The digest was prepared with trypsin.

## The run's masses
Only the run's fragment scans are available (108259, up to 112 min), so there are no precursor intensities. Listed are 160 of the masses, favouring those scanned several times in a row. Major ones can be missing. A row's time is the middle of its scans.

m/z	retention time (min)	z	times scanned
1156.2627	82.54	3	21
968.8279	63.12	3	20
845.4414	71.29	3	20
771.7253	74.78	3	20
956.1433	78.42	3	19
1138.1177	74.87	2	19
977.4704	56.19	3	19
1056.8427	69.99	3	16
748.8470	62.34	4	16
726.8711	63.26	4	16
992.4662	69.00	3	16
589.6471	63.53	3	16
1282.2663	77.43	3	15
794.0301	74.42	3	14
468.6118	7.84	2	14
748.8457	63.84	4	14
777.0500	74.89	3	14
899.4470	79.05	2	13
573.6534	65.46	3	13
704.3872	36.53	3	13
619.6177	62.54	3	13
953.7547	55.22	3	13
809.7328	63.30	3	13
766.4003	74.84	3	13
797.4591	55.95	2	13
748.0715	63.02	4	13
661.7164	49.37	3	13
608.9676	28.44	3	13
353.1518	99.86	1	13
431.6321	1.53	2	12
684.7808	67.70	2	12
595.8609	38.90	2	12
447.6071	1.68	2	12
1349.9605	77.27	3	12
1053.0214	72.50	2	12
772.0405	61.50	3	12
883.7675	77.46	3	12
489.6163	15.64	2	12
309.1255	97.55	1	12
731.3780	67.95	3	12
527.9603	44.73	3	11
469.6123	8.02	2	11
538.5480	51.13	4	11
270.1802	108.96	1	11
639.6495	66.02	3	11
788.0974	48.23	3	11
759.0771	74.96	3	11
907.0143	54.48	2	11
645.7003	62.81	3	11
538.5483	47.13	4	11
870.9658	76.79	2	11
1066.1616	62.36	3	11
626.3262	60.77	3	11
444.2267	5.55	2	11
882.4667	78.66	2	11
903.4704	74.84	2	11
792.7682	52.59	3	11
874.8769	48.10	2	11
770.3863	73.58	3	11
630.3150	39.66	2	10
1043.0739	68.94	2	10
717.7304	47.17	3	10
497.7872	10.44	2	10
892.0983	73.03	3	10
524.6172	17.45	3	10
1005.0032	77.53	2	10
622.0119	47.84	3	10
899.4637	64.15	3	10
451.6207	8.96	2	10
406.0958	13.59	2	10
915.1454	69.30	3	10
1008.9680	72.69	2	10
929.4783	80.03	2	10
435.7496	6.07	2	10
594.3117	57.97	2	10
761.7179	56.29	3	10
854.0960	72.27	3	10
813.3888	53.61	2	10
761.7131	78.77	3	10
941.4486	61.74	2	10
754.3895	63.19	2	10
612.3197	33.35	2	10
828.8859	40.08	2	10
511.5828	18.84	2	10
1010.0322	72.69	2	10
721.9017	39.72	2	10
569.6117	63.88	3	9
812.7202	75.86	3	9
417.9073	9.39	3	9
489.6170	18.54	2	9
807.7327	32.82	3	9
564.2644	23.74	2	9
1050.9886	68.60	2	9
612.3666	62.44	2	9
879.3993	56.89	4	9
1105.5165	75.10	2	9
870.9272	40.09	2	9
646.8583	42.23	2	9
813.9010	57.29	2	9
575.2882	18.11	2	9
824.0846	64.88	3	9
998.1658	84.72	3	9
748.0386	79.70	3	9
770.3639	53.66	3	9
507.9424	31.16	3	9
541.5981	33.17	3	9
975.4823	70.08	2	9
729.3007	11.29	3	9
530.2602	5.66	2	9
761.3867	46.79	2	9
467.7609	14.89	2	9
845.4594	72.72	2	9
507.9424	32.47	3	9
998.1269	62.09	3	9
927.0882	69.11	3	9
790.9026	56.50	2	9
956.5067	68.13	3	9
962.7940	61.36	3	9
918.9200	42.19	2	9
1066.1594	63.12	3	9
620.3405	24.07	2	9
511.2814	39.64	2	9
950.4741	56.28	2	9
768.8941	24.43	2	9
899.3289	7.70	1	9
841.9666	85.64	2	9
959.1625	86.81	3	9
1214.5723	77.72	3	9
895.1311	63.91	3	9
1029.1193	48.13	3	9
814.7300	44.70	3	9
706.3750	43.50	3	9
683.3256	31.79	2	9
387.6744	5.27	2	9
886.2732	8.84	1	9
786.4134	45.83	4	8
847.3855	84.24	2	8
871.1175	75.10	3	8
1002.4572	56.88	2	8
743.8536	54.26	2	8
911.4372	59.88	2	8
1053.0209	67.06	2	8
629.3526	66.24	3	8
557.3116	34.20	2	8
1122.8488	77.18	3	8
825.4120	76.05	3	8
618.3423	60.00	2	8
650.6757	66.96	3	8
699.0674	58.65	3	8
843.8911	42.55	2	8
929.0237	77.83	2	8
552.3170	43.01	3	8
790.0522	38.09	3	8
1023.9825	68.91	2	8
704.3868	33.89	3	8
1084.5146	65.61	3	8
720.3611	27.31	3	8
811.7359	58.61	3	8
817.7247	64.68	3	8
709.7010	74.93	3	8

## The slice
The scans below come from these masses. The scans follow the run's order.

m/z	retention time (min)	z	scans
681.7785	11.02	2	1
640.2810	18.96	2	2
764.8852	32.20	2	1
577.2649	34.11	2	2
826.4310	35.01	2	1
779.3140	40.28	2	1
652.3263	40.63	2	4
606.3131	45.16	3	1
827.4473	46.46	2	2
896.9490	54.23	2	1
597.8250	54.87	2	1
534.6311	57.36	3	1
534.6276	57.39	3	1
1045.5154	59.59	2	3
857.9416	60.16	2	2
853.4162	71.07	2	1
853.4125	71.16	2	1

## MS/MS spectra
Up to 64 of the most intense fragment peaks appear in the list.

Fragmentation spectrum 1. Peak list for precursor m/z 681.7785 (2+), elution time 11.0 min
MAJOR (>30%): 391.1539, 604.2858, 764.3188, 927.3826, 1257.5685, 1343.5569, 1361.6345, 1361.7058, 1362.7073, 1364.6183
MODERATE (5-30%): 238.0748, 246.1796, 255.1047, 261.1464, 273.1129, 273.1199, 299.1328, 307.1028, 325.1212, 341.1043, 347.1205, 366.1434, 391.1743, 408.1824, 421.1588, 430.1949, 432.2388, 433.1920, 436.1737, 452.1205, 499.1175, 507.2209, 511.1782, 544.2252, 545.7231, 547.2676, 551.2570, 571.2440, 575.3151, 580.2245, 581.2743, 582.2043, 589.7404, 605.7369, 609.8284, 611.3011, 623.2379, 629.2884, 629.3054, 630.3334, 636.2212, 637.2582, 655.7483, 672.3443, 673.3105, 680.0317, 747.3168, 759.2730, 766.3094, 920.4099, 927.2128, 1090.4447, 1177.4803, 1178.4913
First choice: ANSYYC(cam)GDGEVK
Certainty: 0.99
Fragment matches:
246.18 → y2
255.10 → b3-18
273.12 → b3
408.18 → a4
432.24 → y4
436.17 → b4
545.72 → y9^2
547.27 → y5
604.29 → y6
637.26 → y11-18^2
759.27 → b6
764.32 → y7
927.38 → y8
1090.44 → y9
1177.48 → y10

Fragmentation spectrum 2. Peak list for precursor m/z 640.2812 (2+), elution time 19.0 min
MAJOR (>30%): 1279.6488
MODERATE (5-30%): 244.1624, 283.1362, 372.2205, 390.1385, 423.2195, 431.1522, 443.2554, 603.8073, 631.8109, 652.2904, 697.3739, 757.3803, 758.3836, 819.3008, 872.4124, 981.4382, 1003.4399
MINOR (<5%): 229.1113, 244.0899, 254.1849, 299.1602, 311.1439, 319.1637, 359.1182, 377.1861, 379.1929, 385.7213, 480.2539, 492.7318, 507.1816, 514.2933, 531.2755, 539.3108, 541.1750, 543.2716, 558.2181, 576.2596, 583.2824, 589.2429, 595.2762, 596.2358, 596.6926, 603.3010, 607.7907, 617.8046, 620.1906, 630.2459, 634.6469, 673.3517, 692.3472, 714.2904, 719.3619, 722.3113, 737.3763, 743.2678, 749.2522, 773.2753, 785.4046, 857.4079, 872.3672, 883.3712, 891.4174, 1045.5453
First choice: EFMDDQAAGAPK
Certainty: 0.99
Fragment matches:
244.16 → y2
359.12 → DDQ internal
372.22 → y4
379.19 → y8^2
390.14 → b3-18
443.26 → y5
514.29 → y6
620.19 → b5-18
749.25 → b6-17
757.38 → y8
819.30 → b7-18
872.41 → y9
1003.44 → y10

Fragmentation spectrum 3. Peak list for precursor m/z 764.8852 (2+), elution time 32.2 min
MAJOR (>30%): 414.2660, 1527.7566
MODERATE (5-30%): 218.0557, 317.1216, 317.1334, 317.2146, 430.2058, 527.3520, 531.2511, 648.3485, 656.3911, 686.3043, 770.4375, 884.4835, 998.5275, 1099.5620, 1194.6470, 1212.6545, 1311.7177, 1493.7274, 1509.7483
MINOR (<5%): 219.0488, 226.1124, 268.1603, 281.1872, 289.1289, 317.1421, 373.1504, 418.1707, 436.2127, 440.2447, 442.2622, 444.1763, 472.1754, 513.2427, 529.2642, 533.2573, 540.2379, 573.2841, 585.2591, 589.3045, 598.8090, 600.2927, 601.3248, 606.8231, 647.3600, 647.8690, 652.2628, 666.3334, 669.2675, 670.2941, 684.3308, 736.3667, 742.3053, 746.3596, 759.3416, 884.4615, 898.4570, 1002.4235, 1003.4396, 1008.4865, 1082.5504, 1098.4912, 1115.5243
First choice: GC(cam)VLTNNNEIPVAK
Certainty: 0.99
Fragment matches:
218.06 → b2
289.13 → a3
317.13 → b3
317.21 → y3
414.27 → y4
430.21 → b4
472.18 → NNNE internal
513.24 → b5-18
527.35 → y5
531.25 → b5
606.82 → y11^2
647.36 → y12-18^2
656.39 → y6
736.37 → y13^2
742.31 → b7-17
759.34 → b7
770.44 → y7
884.48 → y8
998.53 → y9
1002.42 → b9
1082.55 → y10-17
1098.49 → b10-17
1099.56 → y10
1115.52 → b10
1194.65 → y11-18
1212.65 → y11
1311.72 → y12

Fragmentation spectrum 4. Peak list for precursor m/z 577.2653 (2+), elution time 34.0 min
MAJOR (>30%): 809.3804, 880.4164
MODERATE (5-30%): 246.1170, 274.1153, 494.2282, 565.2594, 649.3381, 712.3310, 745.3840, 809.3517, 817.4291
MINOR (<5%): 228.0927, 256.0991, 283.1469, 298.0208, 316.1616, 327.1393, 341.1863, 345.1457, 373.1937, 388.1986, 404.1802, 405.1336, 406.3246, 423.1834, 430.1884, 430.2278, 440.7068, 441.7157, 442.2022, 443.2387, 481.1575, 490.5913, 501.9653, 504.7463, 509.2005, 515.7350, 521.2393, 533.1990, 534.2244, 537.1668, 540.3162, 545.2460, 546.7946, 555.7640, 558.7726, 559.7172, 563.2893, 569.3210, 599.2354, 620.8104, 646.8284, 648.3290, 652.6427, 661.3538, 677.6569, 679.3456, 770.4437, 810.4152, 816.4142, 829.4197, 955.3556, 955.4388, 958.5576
First choice: SWAPFAAM(ox)EK
Certainty: 0.99
Fragment matches:
246.12 → a2
274.12 → b2
316.16 → APF internal
327.14 → b3-18
345.15 → b3
423.18 → y3
430.23 → y4-64
440.71 → y8^2
442.20 → b4
494.23 → y4
565.26 → y5
648.33 → y6-64
712.33 → y6
745.38 → y7-64
809.38 → y7
816.41 → y8-64
880.42 → y8

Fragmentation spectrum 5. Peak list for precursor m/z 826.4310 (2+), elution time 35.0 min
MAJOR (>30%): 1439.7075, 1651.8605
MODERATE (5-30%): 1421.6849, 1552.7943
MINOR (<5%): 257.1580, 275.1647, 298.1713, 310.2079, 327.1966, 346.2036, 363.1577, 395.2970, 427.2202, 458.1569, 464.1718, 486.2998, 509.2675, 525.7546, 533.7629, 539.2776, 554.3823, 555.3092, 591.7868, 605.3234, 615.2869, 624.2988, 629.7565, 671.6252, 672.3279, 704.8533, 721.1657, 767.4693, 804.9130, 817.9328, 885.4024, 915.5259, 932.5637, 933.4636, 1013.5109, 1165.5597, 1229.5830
First choice: VIPISEKFNAYAD(cam)K
Certainty: 0.65
Runners-up: something unlisted, 0.35
Fragment matches:
310.21 → b3
427.22 → PISE internal
555.31 → PISEK internal
615.29 → y10^2
624.30 → y5
767.47 → b7
817.93 → precursor-17^2
885.40 → y7
1013.51 → y8
1229.58 → y10
1421.68 → y12-18
1439.71 → y12
1552.79 → y13
1651.86 → precursor

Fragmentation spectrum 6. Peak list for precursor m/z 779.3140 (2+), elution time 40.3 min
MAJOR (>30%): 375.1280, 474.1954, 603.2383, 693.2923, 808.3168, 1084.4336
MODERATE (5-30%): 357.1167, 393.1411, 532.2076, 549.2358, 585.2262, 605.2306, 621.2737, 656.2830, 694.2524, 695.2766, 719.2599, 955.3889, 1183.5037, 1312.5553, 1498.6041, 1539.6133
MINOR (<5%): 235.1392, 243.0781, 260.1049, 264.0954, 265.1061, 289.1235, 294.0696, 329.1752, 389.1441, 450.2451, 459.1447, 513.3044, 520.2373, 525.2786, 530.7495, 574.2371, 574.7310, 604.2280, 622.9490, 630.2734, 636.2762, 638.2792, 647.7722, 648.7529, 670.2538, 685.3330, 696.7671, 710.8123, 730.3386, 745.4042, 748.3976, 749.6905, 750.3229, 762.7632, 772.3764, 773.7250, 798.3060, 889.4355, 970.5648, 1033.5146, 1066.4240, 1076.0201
First choice: DMQVEFDGSRVDC(cam)
Certainty: 0.99
Fragment matches:
260.10 → MQ internal
294.07 → y2
357.12 → b3-18
375.13 → b3
393.14 → y3
474.20 → b4
532.21 → y4-17
549.24 → y4
574.24 → b10-18^2
574.73 → b10-17^2
585.23 → b5-18
603.24 → b5
636.28 → y5
647.77 → y11-17^2
656.28 → y11^2
693.29 → y6
750.32 → b6
808.32 → y7
955.39 → y8
1066.42 → y9-18
1084.43 → y9
1183.50 → y10

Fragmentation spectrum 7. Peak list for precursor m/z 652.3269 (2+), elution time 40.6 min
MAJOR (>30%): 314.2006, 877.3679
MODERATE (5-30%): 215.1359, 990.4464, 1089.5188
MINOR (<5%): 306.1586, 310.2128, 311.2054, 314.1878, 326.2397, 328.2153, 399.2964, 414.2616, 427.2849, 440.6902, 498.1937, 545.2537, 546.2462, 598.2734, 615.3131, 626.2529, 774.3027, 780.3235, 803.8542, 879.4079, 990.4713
First choice: TIVLPETEDMR
Certainty: 0.99
Fragment matches:
215.14 → b2
306.16 → y2
310.21 → VLP internal
314.20 → b3
326.24 → IVL internal
399.30 → a4
427.28 → b4
545.25 → y9^2
780.32 → y6
877.37 → y7
990.45 → y8
1089.52 → y9

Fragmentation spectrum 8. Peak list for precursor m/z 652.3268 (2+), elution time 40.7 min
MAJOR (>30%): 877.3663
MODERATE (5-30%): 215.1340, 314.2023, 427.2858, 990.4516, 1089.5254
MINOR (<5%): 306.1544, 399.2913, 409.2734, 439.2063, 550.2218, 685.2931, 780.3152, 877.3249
The same precursor as scan 7 and at about the same time. Recurring here: scan 7's b2, b3, b4, y2, y6, y7, y8 and y9.
First choice: TIVLPETEDMR
Certainty: 0.99
Fragment matches:
215.13 → b2
306.15 → y2
314.20 → b3
399.29 → a4
409.27 → b4-18
427.29 → b4
550.22 → y4
780.32 → y6
877.37 → y7
990.45 → y8
1089.53 → y9

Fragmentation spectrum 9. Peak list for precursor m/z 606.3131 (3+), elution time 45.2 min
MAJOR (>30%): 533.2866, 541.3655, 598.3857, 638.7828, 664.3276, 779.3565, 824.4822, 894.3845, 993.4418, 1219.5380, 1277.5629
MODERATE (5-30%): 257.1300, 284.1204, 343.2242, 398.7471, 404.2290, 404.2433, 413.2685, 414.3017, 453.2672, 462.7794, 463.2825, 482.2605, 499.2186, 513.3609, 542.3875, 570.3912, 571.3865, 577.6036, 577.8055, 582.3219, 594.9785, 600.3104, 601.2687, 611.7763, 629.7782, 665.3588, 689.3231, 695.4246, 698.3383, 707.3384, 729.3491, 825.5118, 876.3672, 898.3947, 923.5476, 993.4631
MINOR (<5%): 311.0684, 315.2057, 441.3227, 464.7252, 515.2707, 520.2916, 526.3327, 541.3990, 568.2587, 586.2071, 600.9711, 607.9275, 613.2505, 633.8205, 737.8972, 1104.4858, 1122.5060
First choice: KITVVGPEVDDMELGSK
Certainty: 0.99
Fragment matches:
284.12 → GPE internal
343.22 → b3
404.23 → b8-17^2
404.24 → y4
413.27 → ITVV internal
453.27 → b9-18^2
515.27 → y5-18
533.29 → y5
541.37 → b5
570.39 → a6
598.39 → b6
600.31 → precursor-18^3
601.27 → y11-18^2
629.78 → y12-18^2
633.82 → b12-18^2
638.78 → y12^2
664.33 → y6
698.34 → b13-18^2
707.34 → b13^2
729.35 → y14-17^2
779.36 → y7
824.48 → b8
876.37 → y8-18
894.38 → y8
923.55 → b9
993.46 → y9
1104.49 → y10-18
1122.51 → y10
1219.54 → y11

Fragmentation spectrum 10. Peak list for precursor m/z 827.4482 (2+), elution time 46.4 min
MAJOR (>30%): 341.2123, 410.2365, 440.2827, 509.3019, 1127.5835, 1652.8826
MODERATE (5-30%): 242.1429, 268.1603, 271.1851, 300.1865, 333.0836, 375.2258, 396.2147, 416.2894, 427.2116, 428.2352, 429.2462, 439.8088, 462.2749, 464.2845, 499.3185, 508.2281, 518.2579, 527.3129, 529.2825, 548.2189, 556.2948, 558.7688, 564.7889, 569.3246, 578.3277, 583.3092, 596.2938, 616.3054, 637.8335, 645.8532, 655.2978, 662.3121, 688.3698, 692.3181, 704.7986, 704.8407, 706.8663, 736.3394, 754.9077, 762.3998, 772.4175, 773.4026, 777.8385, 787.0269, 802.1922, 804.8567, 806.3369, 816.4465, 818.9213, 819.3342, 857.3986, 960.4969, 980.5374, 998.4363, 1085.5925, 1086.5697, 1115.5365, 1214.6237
First choice: IQVSVPAGIDNGQSIR
Certainty: 0.90
Fragment matches:
242.14 → b2
268.16 → VPA internal
341.21 → b3
375.23 → y3
410.24 → b4-18
499.32 → a5
509.30 → b5-18
527.31 → b5
706.87 → y14^2
762.40 → y15-17^2
818.92 → precursor-17^2
980.54 → b10
1127.58 → y11

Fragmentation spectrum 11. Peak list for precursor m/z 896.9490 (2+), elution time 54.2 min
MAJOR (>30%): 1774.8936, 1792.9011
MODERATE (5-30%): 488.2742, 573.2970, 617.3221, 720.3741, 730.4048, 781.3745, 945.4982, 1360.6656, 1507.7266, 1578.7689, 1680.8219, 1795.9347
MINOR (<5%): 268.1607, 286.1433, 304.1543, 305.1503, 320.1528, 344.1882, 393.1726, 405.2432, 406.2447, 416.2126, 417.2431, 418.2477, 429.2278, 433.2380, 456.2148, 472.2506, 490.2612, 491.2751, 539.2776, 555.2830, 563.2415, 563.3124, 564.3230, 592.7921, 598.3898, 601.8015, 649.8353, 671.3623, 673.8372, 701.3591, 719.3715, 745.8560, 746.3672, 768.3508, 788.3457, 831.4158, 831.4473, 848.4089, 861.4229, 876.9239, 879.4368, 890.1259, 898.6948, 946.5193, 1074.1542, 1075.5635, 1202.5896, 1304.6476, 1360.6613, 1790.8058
First choice: LTAFGTQENTLEAIER
Certainty: 0.99
Fragment matches:
268.16 → b3-18
304.15 → y2
417.24 → y3
433.24 → b4
472.25 → b5-18
488.27 → y4
490.26 → b5
573.30 → b6-18
592.79 → y10-18^2
601.80 → y10^2
617.32 → y5
701.36 → b7-18
719.37 → b7
730.40 → y6
745.86 → y13-17^2
781.37 → y14-17^2
831.42 → y15-18^2
831.45 → y7
848.41 → b8
945.50 → y8
1202.59 → y10
1360.67 → y12
1507.73 → y13
1578.77 → y14
1792.90 → precursor

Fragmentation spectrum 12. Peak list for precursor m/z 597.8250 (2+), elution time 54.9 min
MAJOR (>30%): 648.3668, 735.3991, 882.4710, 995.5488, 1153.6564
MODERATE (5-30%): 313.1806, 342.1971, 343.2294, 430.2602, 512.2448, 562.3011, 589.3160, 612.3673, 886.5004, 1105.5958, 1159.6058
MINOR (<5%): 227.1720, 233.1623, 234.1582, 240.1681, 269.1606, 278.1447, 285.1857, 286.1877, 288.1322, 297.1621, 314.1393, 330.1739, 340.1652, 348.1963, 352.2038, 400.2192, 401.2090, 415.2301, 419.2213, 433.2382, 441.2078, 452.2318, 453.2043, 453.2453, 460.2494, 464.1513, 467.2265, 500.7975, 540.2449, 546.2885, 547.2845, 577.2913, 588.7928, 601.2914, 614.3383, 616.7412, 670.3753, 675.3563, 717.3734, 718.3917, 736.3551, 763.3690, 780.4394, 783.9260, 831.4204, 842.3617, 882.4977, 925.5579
First choice: AQLFSAFSPVK
Certainty: 0.99
Fragment matches:
285.19 → a3
313.18 → b3
343.23 → y3
430.26 → y4
460.25 → b4
547.28 → b5
562.30 → y10^2
589.32 → precursor-17^2
601.29 → b6-17
648.37 → y6
735.40 → y7
882.47 → y8
995.55 → y9
1105.60 → y10-18

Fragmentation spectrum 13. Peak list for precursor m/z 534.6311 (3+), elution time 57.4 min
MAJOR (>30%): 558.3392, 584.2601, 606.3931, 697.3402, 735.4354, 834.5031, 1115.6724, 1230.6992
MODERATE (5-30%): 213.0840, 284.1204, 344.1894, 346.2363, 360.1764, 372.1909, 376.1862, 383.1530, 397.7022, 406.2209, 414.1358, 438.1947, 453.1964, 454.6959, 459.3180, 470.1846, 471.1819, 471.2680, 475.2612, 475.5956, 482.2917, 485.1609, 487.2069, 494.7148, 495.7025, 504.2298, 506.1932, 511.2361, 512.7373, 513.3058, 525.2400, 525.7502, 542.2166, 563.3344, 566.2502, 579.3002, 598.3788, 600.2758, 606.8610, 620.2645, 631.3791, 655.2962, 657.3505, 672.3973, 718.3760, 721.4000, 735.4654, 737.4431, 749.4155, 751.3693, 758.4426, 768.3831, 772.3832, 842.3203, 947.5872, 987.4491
First choice: SGNIDPAIVEFIAKK
Certainty: 0.99
Fragment matches:
213.08 → DP internal
284.12 → DPA internal
376.19 → VEF internal
470.18 → b5-17
487.21 → b5
558.34 → y10^2
566.25 → b6-18
584.26 → b6
606.39 → y5
655.30 → b7
672.40 → y12^2
735.44 → y6
749.42 → y14-17^2
768.38 → b8
834.50 → y7
947.59 → y8
1115.67 → y10
1230.70 → y11

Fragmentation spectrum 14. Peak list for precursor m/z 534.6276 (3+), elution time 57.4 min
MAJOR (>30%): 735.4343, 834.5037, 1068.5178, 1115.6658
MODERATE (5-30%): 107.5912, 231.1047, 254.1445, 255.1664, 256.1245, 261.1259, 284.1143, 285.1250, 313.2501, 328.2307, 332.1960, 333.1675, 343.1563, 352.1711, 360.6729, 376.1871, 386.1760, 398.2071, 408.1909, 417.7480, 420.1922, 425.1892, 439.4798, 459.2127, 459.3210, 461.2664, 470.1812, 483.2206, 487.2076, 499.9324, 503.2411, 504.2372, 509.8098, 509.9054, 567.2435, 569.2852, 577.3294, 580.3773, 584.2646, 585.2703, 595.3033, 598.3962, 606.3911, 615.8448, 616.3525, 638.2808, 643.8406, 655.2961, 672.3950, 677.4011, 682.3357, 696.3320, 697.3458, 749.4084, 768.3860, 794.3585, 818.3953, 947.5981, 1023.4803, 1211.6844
The same precursor as scan 13 and at about the same time. Shared peaks include that scan's b7, b8, y5, y6, y7, y8, y10 and y12^2.
First choice: SGNIDPAIVEFIAKK
Certainty: 0.99
Fragment matches:
231.10 → a3
328.23 → y3-18
332.20 → FIA internal
343.16 → NID internal
417.75 → y7^2
459.21 → a5
459.32 → y4
470.18 → b5-17
487.21 → b5
509.81 → y9^2
567.24 → b6-17
584.26 → b6
606.39 → y5
615.84 → y11^2
638.28 → b7-17
655.30 → b7
672.40 → y12^2
735.43 → y6
749.41 → y14-17^2
768.39 → b8
834.50 → y7
947.60 → y8
1115.67 → y10

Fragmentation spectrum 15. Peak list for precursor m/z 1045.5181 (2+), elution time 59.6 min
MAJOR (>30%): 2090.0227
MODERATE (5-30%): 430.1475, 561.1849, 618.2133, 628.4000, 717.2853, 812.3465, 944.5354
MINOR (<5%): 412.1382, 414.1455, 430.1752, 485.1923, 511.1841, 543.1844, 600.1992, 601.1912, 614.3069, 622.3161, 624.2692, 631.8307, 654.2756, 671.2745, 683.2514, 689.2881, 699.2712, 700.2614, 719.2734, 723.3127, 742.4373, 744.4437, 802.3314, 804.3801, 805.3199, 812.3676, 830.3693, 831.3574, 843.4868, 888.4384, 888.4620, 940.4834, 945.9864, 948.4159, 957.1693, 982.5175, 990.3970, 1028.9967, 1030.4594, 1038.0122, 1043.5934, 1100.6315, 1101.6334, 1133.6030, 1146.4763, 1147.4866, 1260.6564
First choice: EANDMGVIC(cam)GVTTNPSLIAK
Certainty: 0.99
Fragment matches:
412.14 → b4-18
430.15 → b4
543.18 → b5-18
561.18 → b5
600.20 → b6-18
601.19 → b6-17
618.21 → b6
622.32 → y12-17^2
628.40 → y6
689.29 → a7
699.27 → b7-18
700.26 → b7-17
717.29 → b7
742.44 → y7
812.37 → b8-18
830.37 → b8
843.49 → y8
888.46 → y17^2
944.54 → y9
990.40 → b9
1043.59 → y10
1100.63 → y11
1146.48 → b11
1147.49 → b11 iso1
1260.66 → y12
2090.02 → precursor

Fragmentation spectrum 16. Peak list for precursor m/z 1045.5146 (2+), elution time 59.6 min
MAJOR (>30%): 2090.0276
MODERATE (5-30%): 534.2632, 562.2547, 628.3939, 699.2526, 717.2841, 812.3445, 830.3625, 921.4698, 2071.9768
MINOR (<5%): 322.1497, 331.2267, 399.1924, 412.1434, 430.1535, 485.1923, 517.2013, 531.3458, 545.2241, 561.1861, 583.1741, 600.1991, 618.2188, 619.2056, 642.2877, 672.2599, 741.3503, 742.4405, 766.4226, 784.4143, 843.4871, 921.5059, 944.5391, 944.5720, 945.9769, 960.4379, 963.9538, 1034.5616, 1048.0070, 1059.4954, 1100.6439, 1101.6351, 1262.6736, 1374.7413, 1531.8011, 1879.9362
The same precursor as scan 15 and at about the same time. Shared peaks include scan 15's b6, b7, b8, y6, y7, y8, y9 and y11.
First choice: EANDMGVIC(cam)GVTTNPSLIAK
Certainty: 0.99
Fragment matches:
331.23 → y3
412.14 → b4-18
430.15 → b4
531.35 → y5
561.19 → b5
600.20 → b6-18
618.22 → b6
628.39 → y6
717.28 → b7
742.44 → y7
812.34 → b8-18
830.36 → b8
843.49 → y8
944.54 → y9
1100.64 → y11

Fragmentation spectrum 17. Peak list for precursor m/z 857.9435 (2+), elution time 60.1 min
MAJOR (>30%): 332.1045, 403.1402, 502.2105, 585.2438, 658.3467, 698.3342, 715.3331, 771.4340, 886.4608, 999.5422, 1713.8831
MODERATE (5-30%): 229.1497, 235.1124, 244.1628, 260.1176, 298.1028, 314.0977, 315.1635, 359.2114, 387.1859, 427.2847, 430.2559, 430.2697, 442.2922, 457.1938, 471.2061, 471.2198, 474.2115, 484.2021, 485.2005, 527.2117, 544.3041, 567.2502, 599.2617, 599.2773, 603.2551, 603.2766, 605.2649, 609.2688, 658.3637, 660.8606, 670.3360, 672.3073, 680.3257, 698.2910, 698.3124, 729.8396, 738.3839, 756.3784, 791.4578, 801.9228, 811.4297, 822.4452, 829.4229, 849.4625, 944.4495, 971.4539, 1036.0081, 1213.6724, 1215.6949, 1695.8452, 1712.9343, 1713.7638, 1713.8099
First choice: SEDAVTLLDINNSVPK
Certainty: 0.99
Fragment matches:
244.16 → y2
314.10 → b3-18
332.10 → b3
387.19 → DAVT internal
403.14 → b4
427.28 → VTLL internal
430.27 → y4
484.20 → b5-18
502.21 → b5
544.30 → y5
585.24 → b6-18
603.26 → b6
658.35 → y6
698.33 → b7-18
771.43 → y7
811.43 → b8-18
829.42 → b8
886.46 → y8
944.45 → b9
999.54 → y9
1213.67 → y11

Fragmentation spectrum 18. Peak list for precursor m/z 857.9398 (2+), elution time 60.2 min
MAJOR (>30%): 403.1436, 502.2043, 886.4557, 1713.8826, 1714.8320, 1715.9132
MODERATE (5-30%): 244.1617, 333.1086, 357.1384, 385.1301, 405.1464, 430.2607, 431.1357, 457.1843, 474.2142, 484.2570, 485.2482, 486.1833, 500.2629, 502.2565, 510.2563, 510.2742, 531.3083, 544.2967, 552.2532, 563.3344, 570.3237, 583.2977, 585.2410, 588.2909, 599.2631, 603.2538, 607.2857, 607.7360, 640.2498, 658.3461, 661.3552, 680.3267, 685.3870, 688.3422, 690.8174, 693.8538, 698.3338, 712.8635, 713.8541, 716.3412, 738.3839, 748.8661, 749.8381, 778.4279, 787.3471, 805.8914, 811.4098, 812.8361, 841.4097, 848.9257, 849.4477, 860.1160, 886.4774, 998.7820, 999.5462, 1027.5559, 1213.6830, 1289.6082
The same precursor as scan 17 and at about the same time. Recurring here: that scan's b6, y2, y4, y5, y6, y8, y9 and y11.
First choice: SEDAVTLLDINNSVPK
Certainty: 0.99
Fragment matches:
244.16 → y2
385.13 → b4-18
403.14 → b4
430.26 → y4
474.21 → a5
502.20 → b5
544.30 → y5
585.24 → b6-18
603.25 → b6
658.35 → y6
688.34 → a7
698.33 → b7-18
716.34 → b7
811.41 → b8-18
848.93 → precursor-18^2
849.45 → precursor-17^2
886.46 → y8
999.55 → y9
1213.68 → y11

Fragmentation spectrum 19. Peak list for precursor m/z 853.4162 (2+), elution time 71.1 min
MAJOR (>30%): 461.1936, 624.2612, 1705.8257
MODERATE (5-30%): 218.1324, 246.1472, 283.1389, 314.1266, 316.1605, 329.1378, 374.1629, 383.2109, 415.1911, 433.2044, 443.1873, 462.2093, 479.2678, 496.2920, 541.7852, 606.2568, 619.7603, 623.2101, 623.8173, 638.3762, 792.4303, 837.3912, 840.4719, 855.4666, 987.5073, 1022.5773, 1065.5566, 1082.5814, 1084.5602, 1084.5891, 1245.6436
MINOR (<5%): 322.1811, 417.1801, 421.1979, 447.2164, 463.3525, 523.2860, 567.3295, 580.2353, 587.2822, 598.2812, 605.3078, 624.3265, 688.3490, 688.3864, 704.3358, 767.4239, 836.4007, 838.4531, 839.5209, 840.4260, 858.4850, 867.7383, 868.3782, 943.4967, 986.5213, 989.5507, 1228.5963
First choice: (pyro)-QTTFYPFAEAALHAR
Certainty: 0.99
Fragment matches:
314.13 → b3
316.16 → PFA internal
383.21 → y3
433.20 → a4
443.19 → b4-18
461.19 → b4
479.27 → y4-17
496.29 → y4
541.79 → y10^2
567.33 → y5
606.26 → b5-18
624.26 → b5
638.38 → y6
688.35 → y12-17^2
767.42 → y7
838.45 → y8
868.38 → b7
1065.56 → y10-17
1082.58 → y10
1228.60 → y11-17
1245.64 → y11
1705.83 → precursor

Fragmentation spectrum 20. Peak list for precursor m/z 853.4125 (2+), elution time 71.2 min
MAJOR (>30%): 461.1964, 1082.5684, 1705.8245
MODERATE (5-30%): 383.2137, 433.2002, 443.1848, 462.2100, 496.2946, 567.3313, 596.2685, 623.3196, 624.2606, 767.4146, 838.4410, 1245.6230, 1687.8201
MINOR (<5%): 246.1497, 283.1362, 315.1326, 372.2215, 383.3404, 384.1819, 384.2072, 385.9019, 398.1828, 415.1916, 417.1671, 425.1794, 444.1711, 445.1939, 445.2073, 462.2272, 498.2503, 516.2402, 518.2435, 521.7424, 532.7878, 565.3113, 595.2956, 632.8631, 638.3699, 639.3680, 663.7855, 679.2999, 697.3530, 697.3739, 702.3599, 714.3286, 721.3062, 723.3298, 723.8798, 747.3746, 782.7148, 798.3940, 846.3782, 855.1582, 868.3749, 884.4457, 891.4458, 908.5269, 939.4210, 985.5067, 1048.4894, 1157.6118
Same precursor as scan 19 and at about the same time. Recurring here: scan 19's y3, y4, y5, y6, y7, y8, y10 and y11.
First choice: (pyro)-QTTFYPFAEAALHAR
Certainty: 0.99
Fragment matches:
246.15 → y2
383.21 → y3
384.21 → y7^2
443.18 → b4-18
444.17 → b4-17
445.21 → PFAE internal
461.20 → b4
496.29 → y4
516.24 → PFAEA internal
532.79 → y10-18^2
567.33 → y5
596.27 → a5
623.32 → y11^2
624.26 → b5
638.37 → y6
721.31 → b6
747.37 → y13^2
767.41 → y7
838.44 → y8
868.37 → b7
939.42 → b8
985.51 → y9
1082.57 → y10
1245.62 → y11
1705.82 → precursor

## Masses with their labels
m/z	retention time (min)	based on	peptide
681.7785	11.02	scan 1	ANSYYC(cam)GDGEVK
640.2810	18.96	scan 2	EFMDDQAAGAPK
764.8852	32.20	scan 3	GC(cam)VLTNNNEIPVAK
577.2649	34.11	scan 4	SWAPFAAM(ox)EK
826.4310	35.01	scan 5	VIPISEKFNAYAD(cam)K (uncertain)
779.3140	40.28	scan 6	DMQVEFDGSRVDC(cam)
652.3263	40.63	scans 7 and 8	TIVLPETEDMR
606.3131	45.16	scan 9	KITVVGPEVDDMELGSK
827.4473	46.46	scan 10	IQVSVPAGIDNGQSIR
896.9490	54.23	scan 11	LTAFGTQENTLEAIER
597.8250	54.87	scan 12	AQLFSAFSPVK
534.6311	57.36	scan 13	SGNIDPAIVEFIAKK
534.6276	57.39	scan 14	SGNIDPAIVEFIAKK
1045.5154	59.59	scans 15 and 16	EANDMGVIC(cam)GVTTNPSLIAK
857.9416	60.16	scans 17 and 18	SEDAVTLLDINNSVPK
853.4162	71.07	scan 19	(pyro)-QTTFYPFAEAALHAR
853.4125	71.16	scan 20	(pyro)-QTTFYPFAEAALHAR